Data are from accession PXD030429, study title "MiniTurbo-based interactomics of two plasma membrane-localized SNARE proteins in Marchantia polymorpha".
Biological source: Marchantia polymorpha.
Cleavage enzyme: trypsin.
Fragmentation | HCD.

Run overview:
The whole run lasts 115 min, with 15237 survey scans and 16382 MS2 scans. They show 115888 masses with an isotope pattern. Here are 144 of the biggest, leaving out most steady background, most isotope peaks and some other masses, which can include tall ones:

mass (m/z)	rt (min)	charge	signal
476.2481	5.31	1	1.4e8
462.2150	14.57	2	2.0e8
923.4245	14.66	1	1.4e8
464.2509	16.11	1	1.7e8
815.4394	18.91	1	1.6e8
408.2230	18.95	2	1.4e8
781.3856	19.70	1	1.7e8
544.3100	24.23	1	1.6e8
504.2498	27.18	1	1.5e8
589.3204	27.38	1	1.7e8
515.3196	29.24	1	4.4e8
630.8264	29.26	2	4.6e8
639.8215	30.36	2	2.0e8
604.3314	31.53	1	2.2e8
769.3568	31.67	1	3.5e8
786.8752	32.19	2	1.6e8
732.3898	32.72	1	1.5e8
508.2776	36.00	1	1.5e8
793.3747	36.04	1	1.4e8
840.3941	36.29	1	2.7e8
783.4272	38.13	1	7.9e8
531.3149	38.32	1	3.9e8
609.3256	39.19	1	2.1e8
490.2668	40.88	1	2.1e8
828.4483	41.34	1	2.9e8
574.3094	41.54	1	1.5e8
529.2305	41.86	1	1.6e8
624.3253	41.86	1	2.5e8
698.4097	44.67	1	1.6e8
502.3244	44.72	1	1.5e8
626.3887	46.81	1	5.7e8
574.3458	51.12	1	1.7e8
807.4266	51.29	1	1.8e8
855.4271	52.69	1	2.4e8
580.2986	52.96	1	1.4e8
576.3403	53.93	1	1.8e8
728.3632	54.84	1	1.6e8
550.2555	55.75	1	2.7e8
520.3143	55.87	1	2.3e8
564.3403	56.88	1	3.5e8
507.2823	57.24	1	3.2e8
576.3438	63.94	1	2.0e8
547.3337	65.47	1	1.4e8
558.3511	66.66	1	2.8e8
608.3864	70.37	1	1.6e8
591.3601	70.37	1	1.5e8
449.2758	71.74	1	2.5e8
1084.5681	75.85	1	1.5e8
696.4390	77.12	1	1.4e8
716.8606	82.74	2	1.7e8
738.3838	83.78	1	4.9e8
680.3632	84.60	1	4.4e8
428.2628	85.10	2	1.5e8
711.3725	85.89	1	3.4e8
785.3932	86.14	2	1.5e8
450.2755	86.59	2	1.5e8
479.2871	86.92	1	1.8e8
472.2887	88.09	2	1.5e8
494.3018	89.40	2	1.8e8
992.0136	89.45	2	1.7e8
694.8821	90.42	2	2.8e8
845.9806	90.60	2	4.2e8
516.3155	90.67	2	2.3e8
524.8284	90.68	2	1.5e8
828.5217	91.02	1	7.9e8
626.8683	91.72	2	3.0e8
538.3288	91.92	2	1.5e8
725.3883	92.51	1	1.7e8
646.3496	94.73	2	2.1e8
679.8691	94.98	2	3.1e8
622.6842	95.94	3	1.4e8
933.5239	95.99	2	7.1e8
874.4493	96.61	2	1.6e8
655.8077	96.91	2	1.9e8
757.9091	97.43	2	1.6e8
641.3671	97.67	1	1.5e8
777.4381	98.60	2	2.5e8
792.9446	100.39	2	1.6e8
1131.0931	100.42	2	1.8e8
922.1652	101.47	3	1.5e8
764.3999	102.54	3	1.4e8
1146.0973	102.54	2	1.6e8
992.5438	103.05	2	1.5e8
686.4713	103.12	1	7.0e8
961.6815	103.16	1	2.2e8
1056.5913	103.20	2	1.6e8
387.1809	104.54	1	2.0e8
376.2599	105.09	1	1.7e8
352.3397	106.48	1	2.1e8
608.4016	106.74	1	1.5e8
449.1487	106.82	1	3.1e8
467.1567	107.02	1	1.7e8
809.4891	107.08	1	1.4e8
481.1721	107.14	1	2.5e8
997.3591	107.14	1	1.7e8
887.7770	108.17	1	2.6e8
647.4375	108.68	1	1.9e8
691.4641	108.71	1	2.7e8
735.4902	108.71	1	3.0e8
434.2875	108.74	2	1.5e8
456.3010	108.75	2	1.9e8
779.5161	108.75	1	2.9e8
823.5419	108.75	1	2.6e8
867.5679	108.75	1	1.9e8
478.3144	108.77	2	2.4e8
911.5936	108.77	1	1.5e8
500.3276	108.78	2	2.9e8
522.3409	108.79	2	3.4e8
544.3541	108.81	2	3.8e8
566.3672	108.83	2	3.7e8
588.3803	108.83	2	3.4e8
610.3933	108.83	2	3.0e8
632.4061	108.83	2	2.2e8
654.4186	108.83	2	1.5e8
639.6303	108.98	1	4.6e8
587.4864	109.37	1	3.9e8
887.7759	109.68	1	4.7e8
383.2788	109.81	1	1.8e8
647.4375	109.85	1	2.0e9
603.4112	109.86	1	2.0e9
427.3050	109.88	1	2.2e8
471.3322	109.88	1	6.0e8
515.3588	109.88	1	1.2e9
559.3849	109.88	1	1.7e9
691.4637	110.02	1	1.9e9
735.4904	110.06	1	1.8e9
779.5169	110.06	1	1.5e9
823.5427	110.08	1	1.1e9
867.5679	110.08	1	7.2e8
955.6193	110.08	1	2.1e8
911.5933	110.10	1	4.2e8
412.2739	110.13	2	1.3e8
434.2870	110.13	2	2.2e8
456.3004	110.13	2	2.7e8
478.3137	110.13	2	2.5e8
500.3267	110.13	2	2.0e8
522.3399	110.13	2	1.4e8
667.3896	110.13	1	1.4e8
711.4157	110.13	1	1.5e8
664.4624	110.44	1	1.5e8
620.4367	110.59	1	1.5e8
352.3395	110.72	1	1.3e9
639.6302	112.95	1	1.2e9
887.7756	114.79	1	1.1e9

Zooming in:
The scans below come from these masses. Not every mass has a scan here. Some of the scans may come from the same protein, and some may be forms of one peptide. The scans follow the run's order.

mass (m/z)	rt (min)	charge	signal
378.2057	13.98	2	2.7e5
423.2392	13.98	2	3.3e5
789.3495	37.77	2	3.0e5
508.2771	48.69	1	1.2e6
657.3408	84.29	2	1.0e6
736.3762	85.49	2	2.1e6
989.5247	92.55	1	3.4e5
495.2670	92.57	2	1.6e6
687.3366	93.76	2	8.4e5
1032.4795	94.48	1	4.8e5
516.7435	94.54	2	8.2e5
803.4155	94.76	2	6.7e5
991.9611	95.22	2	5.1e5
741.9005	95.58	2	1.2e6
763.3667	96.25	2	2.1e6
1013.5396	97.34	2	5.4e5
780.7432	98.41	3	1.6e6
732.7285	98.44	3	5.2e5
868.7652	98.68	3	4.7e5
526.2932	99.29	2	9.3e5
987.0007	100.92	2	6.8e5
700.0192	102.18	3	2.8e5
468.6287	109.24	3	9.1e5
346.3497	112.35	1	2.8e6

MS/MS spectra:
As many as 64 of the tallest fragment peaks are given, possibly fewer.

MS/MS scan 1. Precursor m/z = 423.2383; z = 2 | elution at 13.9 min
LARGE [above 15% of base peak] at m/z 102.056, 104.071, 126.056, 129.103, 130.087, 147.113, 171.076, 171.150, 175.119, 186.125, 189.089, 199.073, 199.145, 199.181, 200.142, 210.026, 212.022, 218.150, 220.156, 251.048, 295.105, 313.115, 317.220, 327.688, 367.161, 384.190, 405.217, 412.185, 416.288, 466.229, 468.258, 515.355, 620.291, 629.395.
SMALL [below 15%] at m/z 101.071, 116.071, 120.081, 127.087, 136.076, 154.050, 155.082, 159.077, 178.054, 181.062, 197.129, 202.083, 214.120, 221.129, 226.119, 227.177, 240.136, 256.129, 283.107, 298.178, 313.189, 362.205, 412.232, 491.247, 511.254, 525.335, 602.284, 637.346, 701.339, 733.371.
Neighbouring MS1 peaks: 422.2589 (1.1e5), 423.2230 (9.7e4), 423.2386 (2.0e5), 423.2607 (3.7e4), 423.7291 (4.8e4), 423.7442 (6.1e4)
Best match: ESNVVVAK
Estimated confidence: 98%
Interpreted peaks:
- a1, 102.056
- y1-H2O, 129.103
- y1-NH3, 130.087
- y1, 147.113
- a2, 189.089
- b2-H2O, 199.073
- y2-H2O, 200.142
- y2, 218.150
- b3-H2O, 313.115
- int. NVV, 313.189
- y3, 317.220
- b4-H2O, 412.185
- y4, 416.288
- b5-H2O, 511.254
- y5, 515.355
- y6, 629.395

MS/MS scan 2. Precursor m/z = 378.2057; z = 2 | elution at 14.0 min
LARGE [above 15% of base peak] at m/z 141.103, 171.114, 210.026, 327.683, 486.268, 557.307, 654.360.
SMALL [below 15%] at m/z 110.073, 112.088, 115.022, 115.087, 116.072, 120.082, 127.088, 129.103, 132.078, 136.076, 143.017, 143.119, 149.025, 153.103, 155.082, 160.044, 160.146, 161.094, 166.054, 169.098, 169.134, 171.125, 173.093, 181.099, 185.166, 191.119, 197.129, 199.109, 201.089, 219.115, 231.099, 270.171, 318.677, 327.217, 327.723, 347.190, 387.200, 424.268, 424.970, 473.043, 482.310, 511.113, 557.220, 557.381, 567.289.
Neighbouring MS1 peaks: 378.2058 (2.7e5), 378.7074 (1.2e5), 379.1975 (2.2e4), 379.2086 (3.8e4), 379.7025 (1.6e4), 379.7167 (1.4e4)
Best match: TPAVRPD
Estimated confidence: 99%
Interpreted peaks:
- Imm-R-NH3, 112.088
- int. PA-CO, 141.103
- int. PA, 169.098
- a2, 171.114
- b2-H2O, 181.099
- b2, 199.109
- y2, 231.099
- y6-H2O++, 318.677
- int. AVR, 327.217
- y6++, 327.683
- y3, 387.200
- int. PAVR, 424.268
- y4, 486.268
- y5, 557.307
- y6, 654.360

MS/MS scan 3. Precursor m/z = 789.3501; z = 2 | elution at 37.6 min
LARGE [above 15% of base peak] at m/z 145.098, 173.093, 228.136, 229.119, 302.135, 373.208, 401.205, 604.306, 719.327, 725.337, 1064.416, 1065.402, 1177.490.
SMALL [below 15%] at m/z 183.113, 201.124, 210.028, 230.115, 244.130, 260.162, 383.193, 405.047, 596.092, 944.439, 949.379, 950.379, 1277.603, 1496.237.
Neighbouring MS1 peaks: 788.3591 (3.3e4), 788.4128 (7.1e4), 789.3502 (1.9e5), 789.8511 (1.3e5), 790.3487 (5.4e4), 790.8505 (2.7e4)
Best match: TAEVLDDDDPSTSGR
Estimated confidence: 99%
Interpreted peaks:
- a2, 145.098
- b2, 173.093
- int. EV-CO, 201.124
- int. EV, 229.119
- b3, 302.135
- a4, 373.208
- b4-H2O, 383.193
- b4, 401.205
- y6, 604.306
- y7, 719.327
- y9, 949.379
- y9 isotope, 950.379
- y10, 1064.416
- y11, 1177.490

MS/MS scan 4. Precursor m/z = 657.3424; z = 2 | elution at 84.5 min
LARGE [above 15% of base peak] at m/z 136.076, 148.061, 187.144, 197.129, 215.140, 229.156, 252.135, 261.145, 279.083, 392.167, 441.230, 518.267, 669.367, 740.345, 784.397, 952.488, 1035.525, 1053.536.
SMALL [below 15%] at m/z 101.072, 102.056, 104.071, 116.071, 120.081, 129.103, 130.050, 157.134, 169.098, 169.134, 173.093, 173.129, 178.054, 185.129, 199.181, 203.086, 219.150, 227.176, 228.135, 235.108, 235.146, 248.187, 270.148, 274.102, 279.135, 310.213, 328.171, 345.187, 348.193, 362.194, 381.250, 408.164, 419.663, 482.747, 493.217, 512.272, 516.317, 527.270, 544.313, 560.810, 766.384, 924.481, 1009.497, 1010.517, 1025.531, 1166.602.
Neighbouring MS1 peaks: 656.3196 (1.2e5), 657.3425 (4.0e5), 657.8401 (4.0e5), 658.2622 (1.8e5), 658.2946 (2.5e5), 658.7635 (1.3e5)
Best match: ALVRNDDPATLE
Estimated confidence: 90%
Interpreted peaks:
- Imm-E, 102.056
- y1-H2O, 130.050
- y1, 148.061
- a2, 157.134
- int. PA, 169.098
- int. AT, 173.093
- b2, 185.129
- int. TL-CO, 187.144
- int. TL-H2O, 197.129
- int. TL, 215.140
- int. PAT-H2O, 252.135
- y2, 261.145
- int. PAT, 270.148
- y3, 362.194
- b8++, 441.230
- y5-H2O, 512.272
- b10-H2O++, 518.267
- b10++, 527.270
- b6, 669.367
- b7-H2O, 766.384
- b7, 784.397
- b9, 952.488
- b10-H2O, 1035.525
- b10, 1053.536

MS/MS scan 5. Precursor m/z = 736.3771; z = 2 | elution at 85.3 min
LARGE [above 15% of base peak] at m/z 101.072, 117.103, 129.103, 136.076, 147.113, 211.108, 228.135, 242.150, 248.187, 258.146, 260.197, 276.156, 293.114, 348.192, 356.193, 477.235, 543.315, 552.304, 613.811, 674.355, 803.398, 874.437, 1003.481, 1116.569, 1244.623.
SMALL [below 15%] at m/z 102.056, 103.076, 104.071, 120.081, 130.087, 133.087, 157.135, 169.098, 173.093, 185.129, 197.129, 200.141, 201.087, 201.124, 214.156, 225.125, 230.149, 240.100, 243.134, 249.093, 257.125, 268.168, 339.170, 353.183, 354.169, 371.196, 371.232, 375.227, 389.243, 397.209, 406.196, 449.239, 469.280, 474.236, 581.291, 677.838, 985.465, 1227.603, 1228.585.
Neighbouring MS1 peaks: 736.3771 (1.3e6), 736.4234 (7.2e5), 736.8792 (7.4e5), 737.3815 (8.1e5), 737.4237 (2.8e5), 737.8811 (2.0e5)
Best match: VQQLEAEMPAVEK
Estimated confidence: 99%
Interpreted peaks:
- Imm-Q, 101.072
- Imm-E, 102.056
- y1-H2O, 129.103
- y1-NH3, 130.087
- y1, 147.113
- int. PA, 169.098
- int. EA-CO, 173.093
- a2, 200.141
- int. EA, 201.087
- b2-NH3, 211.108
- int. QL-CO, 214.156
- int. LE-H2O, 225.125
- b2, 228.135
- int. QL, 242.150
- int. LE, 243.134
- int. QQ, 257.125
- y2-H2O, 258.146
- int. PAV, 268.168
- y2, 276.156
- b3-NH3, 339.170
- int. QLE-H2O, 353.183
- b3, 356.193
- int. QLE, 371.196
- y3, 375.227
- int. PAVE, 397.209
- b4, 469.280
- y5, 543.315
- b5-NH3, 581.291
- y11-H2O++, 613.811
- y6, 674.355
- y12-H2O++, 677.838
- y7, 803.398
- y8, 874.437
- y9-H2O, 985.465
- y9, 1003.481
- y10, 1116.569
- y11-NH3, 1227.603
- y11, 1244.623

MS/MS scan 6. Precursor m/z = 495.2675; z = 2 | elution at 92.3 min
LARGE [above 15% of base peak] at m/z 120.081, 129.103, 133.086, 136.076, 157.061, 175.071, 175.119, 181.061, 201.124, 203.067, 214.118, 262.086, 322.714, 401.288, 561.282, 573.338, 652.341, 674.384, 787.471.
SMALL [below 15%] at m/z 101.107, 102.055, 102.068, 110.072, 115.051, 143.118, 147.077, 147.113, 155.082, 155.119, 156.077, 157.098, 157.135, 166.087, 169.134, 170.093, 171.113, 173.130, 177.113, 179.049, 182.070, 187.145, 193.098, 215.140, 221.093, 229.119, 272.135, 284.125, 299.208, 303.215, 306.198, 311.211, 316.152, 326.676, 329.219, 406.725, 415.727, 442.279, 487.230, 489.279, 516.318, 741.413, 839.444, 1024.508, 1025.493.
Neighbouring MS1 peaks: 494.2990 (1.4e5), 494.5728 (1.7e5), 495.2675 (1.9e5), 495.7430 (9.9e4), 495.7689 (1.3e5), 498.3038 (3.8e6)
Best match: SDITGDLLR
Estimated confidence: 99%
Interpreted peaks:
- a2, 175.071
- y1, 175.119
- b2, 203.067
- b3, 316.152
- y3, 401.288
- y4, 516.318
- y5, 573.338
- y6, 674.384
- y7, 787.471

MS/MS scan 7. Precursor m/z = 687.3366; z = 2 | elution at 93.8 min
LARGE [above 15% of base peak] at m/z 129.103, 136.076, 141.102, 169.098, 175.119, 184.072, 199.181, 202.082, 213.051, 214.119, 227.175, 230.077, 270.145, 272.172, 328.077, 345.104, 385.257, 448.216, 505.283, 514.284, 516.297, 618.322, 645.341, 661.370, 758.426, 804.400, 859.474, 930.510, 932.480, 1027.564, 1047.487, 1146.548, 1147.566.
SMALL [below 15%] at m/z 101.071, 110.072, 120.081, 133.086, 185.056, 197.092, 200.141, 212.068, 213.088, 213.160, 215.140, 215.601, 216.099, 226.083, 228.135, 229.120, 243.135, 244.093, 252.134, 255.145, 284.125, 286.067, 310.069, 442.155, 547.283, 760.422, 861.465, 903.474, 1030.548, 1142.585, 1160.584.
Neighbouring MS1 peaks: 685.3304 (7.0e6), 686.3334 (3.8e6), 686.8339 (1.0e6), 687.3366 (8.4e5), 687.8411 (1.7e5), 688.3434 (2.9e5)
Best match: NDDPATLEMLPR isolated at M+2
Estimated confidence: 99%
Interpreted peaks:
- int. PA-CO, 141.102
- int. PA, 169.098
- y1, 175.119
- a2, 202.082
- b2-H2O, 212.068
- b2-NH3, 213.051
- int. DP, 213.088
- int. TL, 215.140
- b2, 230.077
- int. LE, 243.135
- int. PAT-H2O, 252.134
- y2-NH3, 255.145
- int. PAT, 270.145
- y2, 272.172
- int. DPA, 284.125
- b3-NH3, 328.077
- b3, 345.104
- y3, 385.257
- b4, 442.155
- y9-H2O++, 505.283
- y9++, 514.284
- y4, 516.297
- y5, 645.341
- y6, 758.426
- y7, 859.474
- y8, 930.510
- y9, 1027.564
- y10, 1142.585

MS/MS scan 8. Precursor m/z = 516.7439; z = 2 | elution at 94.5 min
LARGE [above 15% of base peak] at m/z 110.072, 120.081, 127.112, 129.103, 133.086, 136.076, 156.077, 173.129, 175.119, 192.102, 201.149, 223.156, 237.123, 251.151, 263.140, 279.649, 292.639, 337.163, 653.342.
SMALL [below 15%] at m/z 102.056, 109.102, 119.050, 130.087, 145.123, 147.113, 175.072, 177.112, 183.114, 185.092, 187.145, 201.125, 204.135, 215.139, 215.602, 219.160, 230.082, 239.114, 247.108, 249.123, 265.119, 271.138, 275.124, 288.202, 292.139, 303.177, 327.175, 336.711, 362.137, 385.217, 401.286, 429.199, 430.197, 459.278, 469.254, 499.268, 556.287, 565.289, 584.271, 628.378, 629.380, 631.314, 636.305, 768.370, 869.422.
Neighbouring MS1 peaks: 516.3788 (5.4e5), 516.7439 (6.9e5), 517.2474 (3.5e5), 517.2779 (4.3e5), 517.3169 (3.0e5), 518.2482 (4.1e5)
Best match: YTDPSFFR
Estimated confidence: 99%
Interpreted peaks:
- Imm-F, 120.081
- Imm-Y, 136.076
- y1, 175.119
- a2, 237.123
- b2-H2O, 247.108
- b2, 265.119
- y5++, 327.175
- b3-H2O, 362.137
- y3, 469.254
- y4, 556.287
- y5, 653.342
- y6, 768.370
- y7, 869.422

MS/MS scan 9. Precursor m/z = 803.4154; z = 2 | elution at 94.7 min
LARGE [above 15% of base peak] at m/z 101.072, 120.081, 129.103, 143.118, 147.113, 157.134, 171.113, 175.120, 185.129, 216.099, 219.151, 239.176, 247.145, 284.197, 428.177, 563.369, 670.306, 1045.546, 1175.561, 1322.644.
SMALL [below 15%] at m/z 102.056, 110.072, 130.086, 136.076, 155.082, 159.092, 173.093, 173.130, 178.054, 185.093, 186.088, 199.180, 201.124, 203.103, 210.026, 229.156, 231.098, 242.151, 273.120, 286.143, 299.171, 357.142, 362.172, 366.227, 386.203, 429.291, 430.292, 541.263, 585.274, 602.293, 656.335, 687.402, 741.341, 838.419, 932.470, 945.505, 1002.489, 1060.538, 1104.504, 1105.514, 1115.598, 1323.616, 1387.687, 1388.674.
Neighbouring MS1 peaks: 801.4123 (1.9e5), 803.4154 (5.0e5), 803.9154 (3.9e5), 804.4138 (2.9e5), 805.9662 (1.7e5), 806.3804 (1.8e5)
Best match: ALVFDQGDRISQGIS
Estimated confidence: 99%
Interpreted peaks:
- Imm-Q, 101.072
- Imm-F, 120.081
- a2, 157.134
- b2, 185.129
- y2-H2O, 201.124
- int. SQG, 273.120
- b3, 284.197
- int. QGI, 299.171
- int. VFD, 362.172
- y4-H2O, 386.203
- b6-H2O, 656.335
- y9, 932.470
- b9, 1002.489
- y10, 1060.538
- b10, 1115.598
- y11, 1175.561
- y12, 1322.644
- b13, 1387.687

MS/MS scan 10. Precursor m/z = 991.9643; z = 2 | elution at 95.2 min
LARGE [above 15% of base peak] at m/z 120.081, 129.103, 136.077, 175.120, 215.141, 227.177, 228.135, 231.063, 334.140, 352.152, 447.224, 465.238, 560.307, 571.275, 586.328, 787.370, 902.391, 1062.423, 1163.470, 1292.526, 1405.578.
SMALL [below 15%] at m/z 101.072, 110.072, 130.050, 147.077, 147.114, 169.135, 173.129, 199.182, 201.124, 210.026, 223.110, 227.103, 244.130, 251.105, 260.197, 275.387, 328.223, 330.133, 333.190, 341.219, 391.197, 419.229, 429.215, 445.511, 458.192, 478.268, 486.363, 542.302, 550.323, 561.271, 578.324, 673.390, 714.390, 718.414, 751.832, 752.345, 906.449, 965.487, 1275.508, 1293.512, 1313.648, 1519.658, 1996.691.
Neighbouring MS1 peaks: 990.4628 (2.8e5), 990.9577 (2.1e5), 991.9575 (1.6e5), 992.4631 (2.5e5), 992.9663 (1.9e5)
Best match: SYTLLLETC(+57.02)DPENNSAR
Estimated confidence: 99%
Interpreted peaks:
- Imm-Y, 136.077
- y1, 175.120
- int. LL-CO, 199.182
- int. TL, 215.141
- a2, 223.110
- int. PE, 227.103
- int. LL, 227.177
- b2, 251.105
- int. TLL, 328.223
- y3, 333.190
- b3-H2O, 334.140
- b3, 352.152
- y4-H2O, 429.215
- y4, 447.224
- b4, 465.238
- a5, 550.323
- b5-H2O, 560.307
- y5, 561.271
- b5, 578.324
- b6-H2O, 673.390
- y7, 787.370
- y8, 902.391
- y9, 1062.423
- y10, 1163.470
- y11-NH3, 1275.508
- y11, 1292.526
- y12, 1405.578
- b13-NH3, 1519.658

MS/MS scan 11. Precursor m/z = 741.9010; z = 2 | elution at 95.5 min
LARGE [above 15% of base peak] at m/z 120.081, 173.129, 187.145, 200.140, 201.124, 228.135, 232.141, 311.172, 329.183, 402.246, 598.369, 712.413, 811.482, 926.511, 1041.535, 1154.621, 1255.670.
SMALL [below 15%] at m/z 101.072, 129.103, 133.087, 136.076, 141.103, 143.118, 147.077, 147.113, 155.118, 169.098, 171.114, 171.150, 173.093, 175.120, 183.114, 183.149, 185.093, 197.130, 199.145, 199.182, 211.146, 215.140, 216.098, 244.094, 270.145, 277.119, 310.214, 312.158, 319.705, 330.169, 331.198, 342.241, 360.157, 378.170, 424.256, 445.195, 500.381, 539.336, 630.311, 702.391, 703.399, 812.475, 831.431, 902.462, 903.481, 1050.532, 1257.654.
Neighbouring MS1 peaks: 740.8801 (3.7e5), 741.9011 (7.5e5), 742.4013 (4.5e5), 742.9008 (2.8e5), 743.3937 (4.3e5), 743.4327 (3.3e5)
Best match: NITLDDVNPVGLGR
Estimated confidence: 99%
Interpreted peaks:
- int. GL-CO, 143.118
- int. GL, 171.114
- y1, 175.120
- int. IT-CO, 187.145
- int. PV, 197.130
- a2, 200.140
- int. IT, 215.140
- b2, 228.135
- y2, 232.141
- b3-H2O, 311.172
- b3-NH3, 312.158
- b3, 329.183
- int. TLD, 330.169
- y4, 402.246
- b4-H2O, 424.256
- int. TLDD, 445.195
- y6, 598.369
- y7, 712.413
- y8, 811.482
- y9, 926.511
- y10, 1041.535
- y11, 1154.621
- y12, 1255.670

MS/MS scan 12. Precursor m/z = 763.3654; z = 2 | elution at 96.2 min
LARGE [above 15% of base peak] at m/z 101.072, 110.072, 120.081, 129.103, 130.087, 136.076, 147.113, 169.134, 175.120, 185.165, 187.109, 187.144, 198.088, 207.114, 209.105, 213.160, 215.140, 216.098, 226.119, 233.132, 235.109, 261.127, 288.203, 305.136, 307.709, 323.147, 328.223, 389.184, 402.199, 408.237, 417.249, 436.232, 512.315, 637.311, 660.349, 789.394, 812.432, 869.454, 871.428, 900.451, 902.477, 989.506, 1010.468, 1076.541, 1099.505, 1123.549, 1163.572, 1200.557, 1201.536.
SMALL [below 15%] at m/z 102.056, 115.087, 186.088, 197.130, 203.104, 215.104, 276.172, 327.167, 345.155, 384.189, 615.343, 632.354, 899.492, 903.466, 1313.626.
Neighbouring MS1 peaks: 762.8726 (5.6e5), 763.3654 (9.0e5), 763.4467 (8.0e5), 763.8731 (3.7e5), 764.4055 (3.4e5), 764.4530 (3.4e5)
Best match: FSQSSSLEGWELR
Estimated confidence: 99%
Interpreted peaks:
- Imm-Q, 101.072
- Imm-E, 102.056
- Imm-F, 120.081
- y1, 175.120
- a2, 207.114
- b2, 235.109
- y2, 288.203
- b3-H2O, 345.155
- y3, 417.249
- y11-H2O++, 637.311
- y5, 660.349
- y6, 789.394
- y7, 902.477
- y8, 989.506
- y9, 1076.541
- y10, 1163.572

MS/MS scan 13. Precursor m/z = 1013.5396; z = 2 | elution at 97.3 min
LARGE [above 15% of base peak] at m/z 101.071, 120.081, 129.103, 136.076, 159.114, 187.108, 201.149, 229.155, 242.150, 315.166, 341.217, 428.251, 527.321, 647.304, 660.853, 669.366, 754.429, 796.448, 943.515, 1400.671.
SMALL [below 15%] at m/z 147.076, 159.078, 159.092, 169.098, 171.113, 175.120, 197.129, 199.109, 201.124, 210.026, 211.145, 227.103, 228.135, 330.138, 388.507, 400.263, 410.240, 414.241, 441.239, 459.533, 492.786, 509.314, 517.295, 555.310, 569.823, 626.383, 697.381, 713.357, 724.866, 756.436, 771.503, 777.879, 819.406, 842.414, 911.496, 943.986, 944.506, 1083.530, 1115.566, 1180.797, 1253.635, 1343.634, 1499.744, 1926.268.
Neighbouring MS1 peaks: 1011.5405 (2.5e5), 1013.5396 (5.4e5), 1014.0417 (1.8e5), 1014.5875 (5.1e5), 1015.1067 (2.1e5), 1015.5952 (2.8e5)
Best match: SVQIVVGDLGDPESLKAAVE
Estimated confidence: 90%
Interpreted peaks:
- Imm-Q, 101.071
- a2, 159.114
- b2-H2O, 169.098
- b2, 187.108
- int. AAV, 242.150
- b3, 315.166
- int. VQI, 341.217
- b4-H2O, 410.240
- b4, 428.251
- b5-H2O, 509.314
- y5, 517.295
- b5, 527.321
- int. PESLK, 555.310
- b6, 626.383
- y18-H2O++, 911.496
- y9, 943.515
- y11, 1115.566
- y14, 1400.671
- y15, 1499.744

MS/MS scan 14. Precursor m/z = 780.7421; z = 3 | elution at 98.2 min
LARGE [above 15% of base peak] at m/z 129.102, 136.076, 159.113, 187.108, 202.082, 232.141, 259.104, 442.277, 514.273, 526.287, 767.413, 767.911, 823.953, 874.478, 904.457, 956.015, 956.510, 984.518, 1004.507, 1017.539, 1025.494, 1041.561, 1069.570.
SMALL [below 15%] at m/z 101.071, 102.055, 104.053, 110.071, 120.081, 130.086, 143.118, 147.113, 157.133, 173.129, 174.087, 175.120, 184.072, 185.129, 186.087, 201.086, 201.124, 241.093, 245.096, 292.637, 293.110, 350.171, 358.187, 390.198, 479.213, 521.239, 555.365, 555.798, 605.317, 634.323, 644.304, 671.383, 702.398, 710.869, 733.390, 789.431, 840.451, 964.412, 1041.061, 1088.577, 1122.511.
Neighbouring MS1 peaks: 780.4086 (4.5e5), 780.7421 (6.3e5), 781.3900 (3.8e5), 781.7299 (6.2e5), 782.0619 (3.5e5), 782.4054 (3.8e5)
Best match: NSGLGYTIIRPGPLQEEPGGQR isolated at M+1
Estimated confidence: 90%
Interpreted peaks:
- Imm-Q, 101.071
- Imm-E, 102.055
- Imm-Y, 136.076
- a2, 174.087
- y1, 175.120
- b2-H2O, 184.072
- int. GQ, 186.087
- b2, 202.082
- b3-H2O, 241.093
- b3, 259.104
- y5, 514.273
- y13++, 710.869
- y14++, 767.413
- y14++ isotope, 767.911
- y15++, 823.953
- y16++, 874.478
- y17++, 956.015
- y17++ isotope, 956.510
- y18++, 984.518
- y19++, 1041.061
- y19++ isotope, 1041.561
- y20++, 1069.570

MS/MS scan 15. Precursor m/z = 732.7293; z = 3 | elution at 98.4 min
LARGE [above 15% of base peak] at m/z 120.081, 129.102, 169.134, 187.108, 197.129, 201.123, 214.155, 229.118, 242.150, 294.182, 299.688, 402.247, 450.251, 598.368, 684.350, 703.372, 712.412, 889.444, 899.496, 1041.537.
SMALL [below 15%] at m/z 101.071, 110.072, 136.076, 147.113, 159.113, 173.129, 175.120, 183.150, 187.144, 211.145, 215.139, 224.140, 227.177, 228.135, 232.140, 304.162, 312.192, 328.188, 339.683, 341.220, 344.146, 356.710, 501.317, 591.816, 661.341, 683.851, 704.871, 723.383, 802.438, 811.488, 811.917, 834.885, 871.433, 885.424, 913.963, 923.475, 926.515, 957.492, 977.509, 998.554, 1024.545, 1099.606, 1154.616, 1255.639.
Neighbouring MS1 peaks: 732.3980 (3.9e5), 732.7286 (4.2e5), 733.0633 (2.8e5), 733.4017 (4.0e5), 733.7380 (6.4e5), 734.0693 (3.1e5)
Best match: QLVDEKNITLDDVNPVGLGR isolated at M+1
Estimated confidence: 99%
Interpreted peaks:
- a1, 101.071
- y1, 175.120
- a2, 214.155
- b2-H2O, 224.140
- int. GLG, 228.135
- y2, 232.140
- b2, 242.150
- y6++, 299.688
- int. LVD, 328.188
- b3, 341.220
- int. VDE, 344.146
- y7++, 356.710
- y4, 402.247
- y5, 501.317
- y6, 598.368
- b12-H2O++, 683.851
- b12-NH3++, 684.350
- y7, 712.412
- y8, 811.488
- b8-NH3, 923.475
- y9, 926.515
- y18++, 977.509
- b9-NH3, 1024.545
- y11, 1154.616

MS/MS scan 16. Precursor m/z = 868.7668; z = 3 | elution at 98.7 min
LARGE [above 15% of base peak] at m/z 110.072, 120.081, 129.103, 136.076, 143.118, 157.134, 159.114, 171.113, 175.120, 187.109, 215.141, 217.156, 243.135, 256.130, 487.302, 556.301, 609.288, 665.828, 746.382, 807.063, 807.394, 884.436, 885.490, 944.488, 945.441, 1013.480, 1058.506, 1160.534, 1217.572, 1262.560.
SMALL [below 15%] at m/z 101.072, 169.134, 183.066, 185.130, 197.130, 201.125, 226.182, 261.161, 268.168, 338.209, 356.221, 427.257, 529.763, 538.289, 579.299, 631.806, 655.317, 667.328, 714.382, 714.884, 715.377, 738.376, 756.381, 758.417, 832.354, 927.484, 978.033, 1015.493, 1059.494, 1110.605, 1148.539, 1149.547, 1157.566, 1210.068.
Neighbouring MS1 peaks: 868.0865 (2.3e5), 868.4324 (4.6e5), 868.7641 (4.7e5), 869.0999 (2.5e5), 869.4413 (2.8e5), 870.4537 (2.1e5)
Best match: ALPGGQETDFILVSC(+57.02)AGEGVDPSKR isolated at M+1
Estimated confidence: 75%
Interpreted peaks:
- Imm-Q, 101.072
- Imm-F, 120.081
- a2, 157.134
- y1, 175.120
- b2, 185.130
- y4, 487.302
- y7, 758.417
- y23+++, 807.063
- y23+++ isotope, 807.394
- y9, 944.488
- y23++, 1210.068

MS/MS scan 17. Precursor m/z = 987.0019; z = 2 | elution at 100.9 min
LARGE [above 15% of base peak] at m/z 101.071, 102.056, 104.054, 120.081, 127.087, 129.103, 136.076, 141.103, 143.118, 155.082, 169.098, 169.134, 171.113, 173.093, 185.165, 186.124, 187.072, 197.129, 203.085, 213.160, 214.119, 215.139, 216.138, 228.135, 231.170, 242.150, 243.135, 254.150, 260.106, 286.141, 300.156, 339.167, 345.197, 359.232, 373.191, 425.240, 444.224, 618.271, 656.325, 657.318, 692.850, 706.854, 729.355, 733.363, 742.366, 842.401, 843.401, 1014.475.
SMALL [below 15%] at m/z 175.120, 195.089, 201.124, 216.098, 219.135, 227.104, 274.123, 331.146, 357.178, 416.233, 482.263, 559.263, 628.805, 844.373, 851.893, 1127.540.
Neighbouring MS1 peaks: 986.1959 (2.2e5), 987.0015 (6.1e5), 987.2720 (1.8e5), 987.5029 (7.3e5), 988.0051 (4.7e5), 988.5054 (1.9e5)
Best match: TASKDDPEGLLEGVAMAGLV
Estimated confidence: 99%
Interpreted peaks:
- Imm-E, 102.056
- Imm-M, 104.054
- b2-H2O, 155.082
- b2, 173.093
- y2-H2O, 213.160
- int. GVA, 228.135
- y2, 231.170
- int. AGL, 242.150
- int. MAG, 260.106
- int. AMA, 274.123
- int. EGV, 286.141
- int. EGL, 300.156
- int. AMAG, 331.146
- int. EGVA, 357.178
- y4, 359.232
- int. VAMA, 373.191
- b6, 618.271
- b12++, 628.805
- b13++, 657.318
- b14++, 706.854
- b15-H2O++, 733.363
- b15++, 742.366
- b17++, 843.401
- b8, 844.373
- b10, 1014.475
- b11, 1127.540

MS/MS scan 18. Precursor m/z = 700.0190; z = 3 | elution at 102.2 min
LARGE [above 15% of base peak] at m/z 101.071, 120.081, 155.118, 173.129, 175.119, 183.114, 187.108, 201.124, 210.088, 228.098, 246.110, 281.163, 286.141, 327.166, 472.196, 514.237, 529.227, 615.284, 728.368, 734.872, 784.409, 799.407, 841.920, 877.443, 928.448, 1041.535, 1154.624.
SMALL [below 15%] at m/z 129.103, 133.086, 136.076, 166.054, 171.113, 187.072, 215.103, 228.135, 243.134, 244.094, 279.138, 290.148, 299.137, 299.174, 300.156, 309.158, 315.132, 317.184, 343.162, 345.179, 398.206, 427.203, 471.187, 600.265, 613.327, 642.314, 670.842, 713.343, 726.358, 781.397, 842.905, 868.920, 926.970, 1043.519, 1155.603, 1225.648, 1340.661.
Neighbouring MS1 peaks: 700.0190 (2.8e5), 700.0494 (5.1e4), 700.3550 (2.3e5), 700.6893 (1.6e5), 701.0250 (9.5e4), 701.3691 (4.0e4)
Best match: GSTVADVQDALLEAITSHDR
Estimated confidence: 99%
Interpreted peaks:
- Imm-Q, 101.071
- int. VA, 171.113
- int. TV-CO, 173.129
- y1, 175.119
- int. TV-H2O, 183.114
- int. AD, 187.072
- int. DV-CO, 187.108
- int. TV, 201.124
- int. DV, 215.103
- b3-H2O, 228.098
- int. VQ, 228.135
- int. LE, 243.134
- int. QD, 244.094
- b3, 246.110
- int. VAD, 286.141
- y2, 290.148
- y5-H2O++, 299.137
- int. DAL, 300.156
- int. QDA, 315.132
- a4, 317.184
- b4-H2O, 327.166
- int. DVQ, 343.162
- b4, 345.179
- b5-H2O, 398.206
- y3, 427.203
- y4, 514.237
- y11++, 613.327
- y5, 615.284
- y12++, 670.842
- y13-NH3++, 726.358
- y6, 728.368
- y13++, 734.872
- y7-H2O, 781.397
- y14++, 784.409
- y7, 799.407
- y15++, 841.920
- y16-NH3++, 868.920
- y16++, 877.443
- y17++, 926.970
- y8, 928.448
- y9, 1041.535
- y10, 1154.624
- y11, 1225.648
- y12, 1340.661

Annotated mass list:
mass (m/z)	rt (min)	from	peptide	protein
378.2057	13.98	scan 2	TPAVRPD	NAD(P)-binding domain-containing protein (A0AAF6AXH3)
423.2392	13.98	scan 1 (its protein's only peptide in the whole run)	ESNVVVAK	protein disulfide-isomerase (A0A176WRD3) (rests on one peptide)
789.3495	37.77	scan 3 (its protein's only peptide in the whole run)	TAEVLDDDDPSTSGR	C2 DOCK-type domain-containing protein (A0A176W0N7) (rests on one peptide)
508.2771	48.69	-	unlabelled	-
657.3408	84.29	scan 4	ALVRNDDPATLE	NAD(P)-binding domain-containing protein (A0AAF6AXH3)
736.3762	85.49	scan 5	VQQLEAEMPAVEK	Protein SCAR (A0A176WCT8)
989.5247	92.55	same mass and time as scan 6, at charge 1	SDITGDLLR	NAD(P)-binding domain-containing protein (A0AAF6AXH3)
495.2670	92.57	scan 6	SDITGDLLR	NAD(P)-binding domain-containing protein (A0AAF6AXH3)
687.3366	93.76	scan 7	NDDPATLEMLPR isolated at M+2	NAD(P)-binding domain-containing protein (A0AAF6AXH3)
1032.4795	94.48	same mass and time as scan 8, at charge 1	YTDPSFFR	Protein SCAR (A0A176WCT8)
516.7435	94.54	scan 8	YTDPSFFR	Protein SCAR (A0A176WCT8)
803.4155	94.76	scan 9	ALVFDQGDRISQGIS	NAD(P)-binding domain-containing protein (A0AAF6AXH3)
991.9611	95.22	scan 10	SYTLLLETC(+57.02)DPENNSAR	NAD(P)-binding domain-containing protein (A0AAF6AXH3)
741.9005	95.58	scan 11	NITLDDVNPVGLGR	NAD(P)-binding domain-containing protein (A0AAF6AXH3)
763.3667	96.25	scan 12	FSQSSSLEGWELR	NAD(P)-binding domain-containing protein (A0AAF6AXH3)
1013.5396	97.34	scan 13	SVQIVVGDLGDPESLKAAVE	NAD(P)-binding domain-containing protein (A0AAF6AXH3)
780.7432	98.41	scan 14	NSGLGYTIIRPGPLQEEPGGQR isolated at M+1	NAD(P)-binding domain-containing protein (A0AAF6AXH3)
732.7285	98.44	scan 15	QLVDEKNITLDDVNPVGLGR isolated at M+1	NAD(P)-binding domain-containing protein (A0AAF6AXH3)
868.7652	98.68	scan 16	ALPGGQETDFILVSC(+57.02)AGEGVDPSKR isolated at M+1 (uncertain)	NAD(P)-binding domain-containing protein (A0AAF6AXH3), if the peptide is right
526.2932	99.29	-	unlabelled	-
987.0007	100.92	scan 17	TASKDDPEGLLEGVAMAGLV	Protein SCAR (A0A176WCT8)
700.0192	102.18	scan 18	GSTVADVQDALLEAITSHDR	Protein SCAR (A0A176WCT8)
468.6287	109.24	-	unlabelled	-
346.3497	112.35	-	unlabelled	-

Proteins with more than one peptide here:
- Scans 2, 4, 6, 7, 9, 10, 11, 12, 13, 14 and 15: 11 peptides of NAD(P)-binding domain-containing protein (Mp_3g04800, A0AAF6AXH3). These scans cover residues 207-226, 301-336, 349-357, 395-407, 479-495, 547-553 and 612-648 of its 710 residues. Scan 16 may belong here too.
- Scans 5, 8, 17 and 18: 4 peptides of Protein SCAR (AXG93_3943s1200, A0A176WCT8). These scans cover residues 22-41, 79-91, 161-168 and 1431-1450 of its 1610 residues.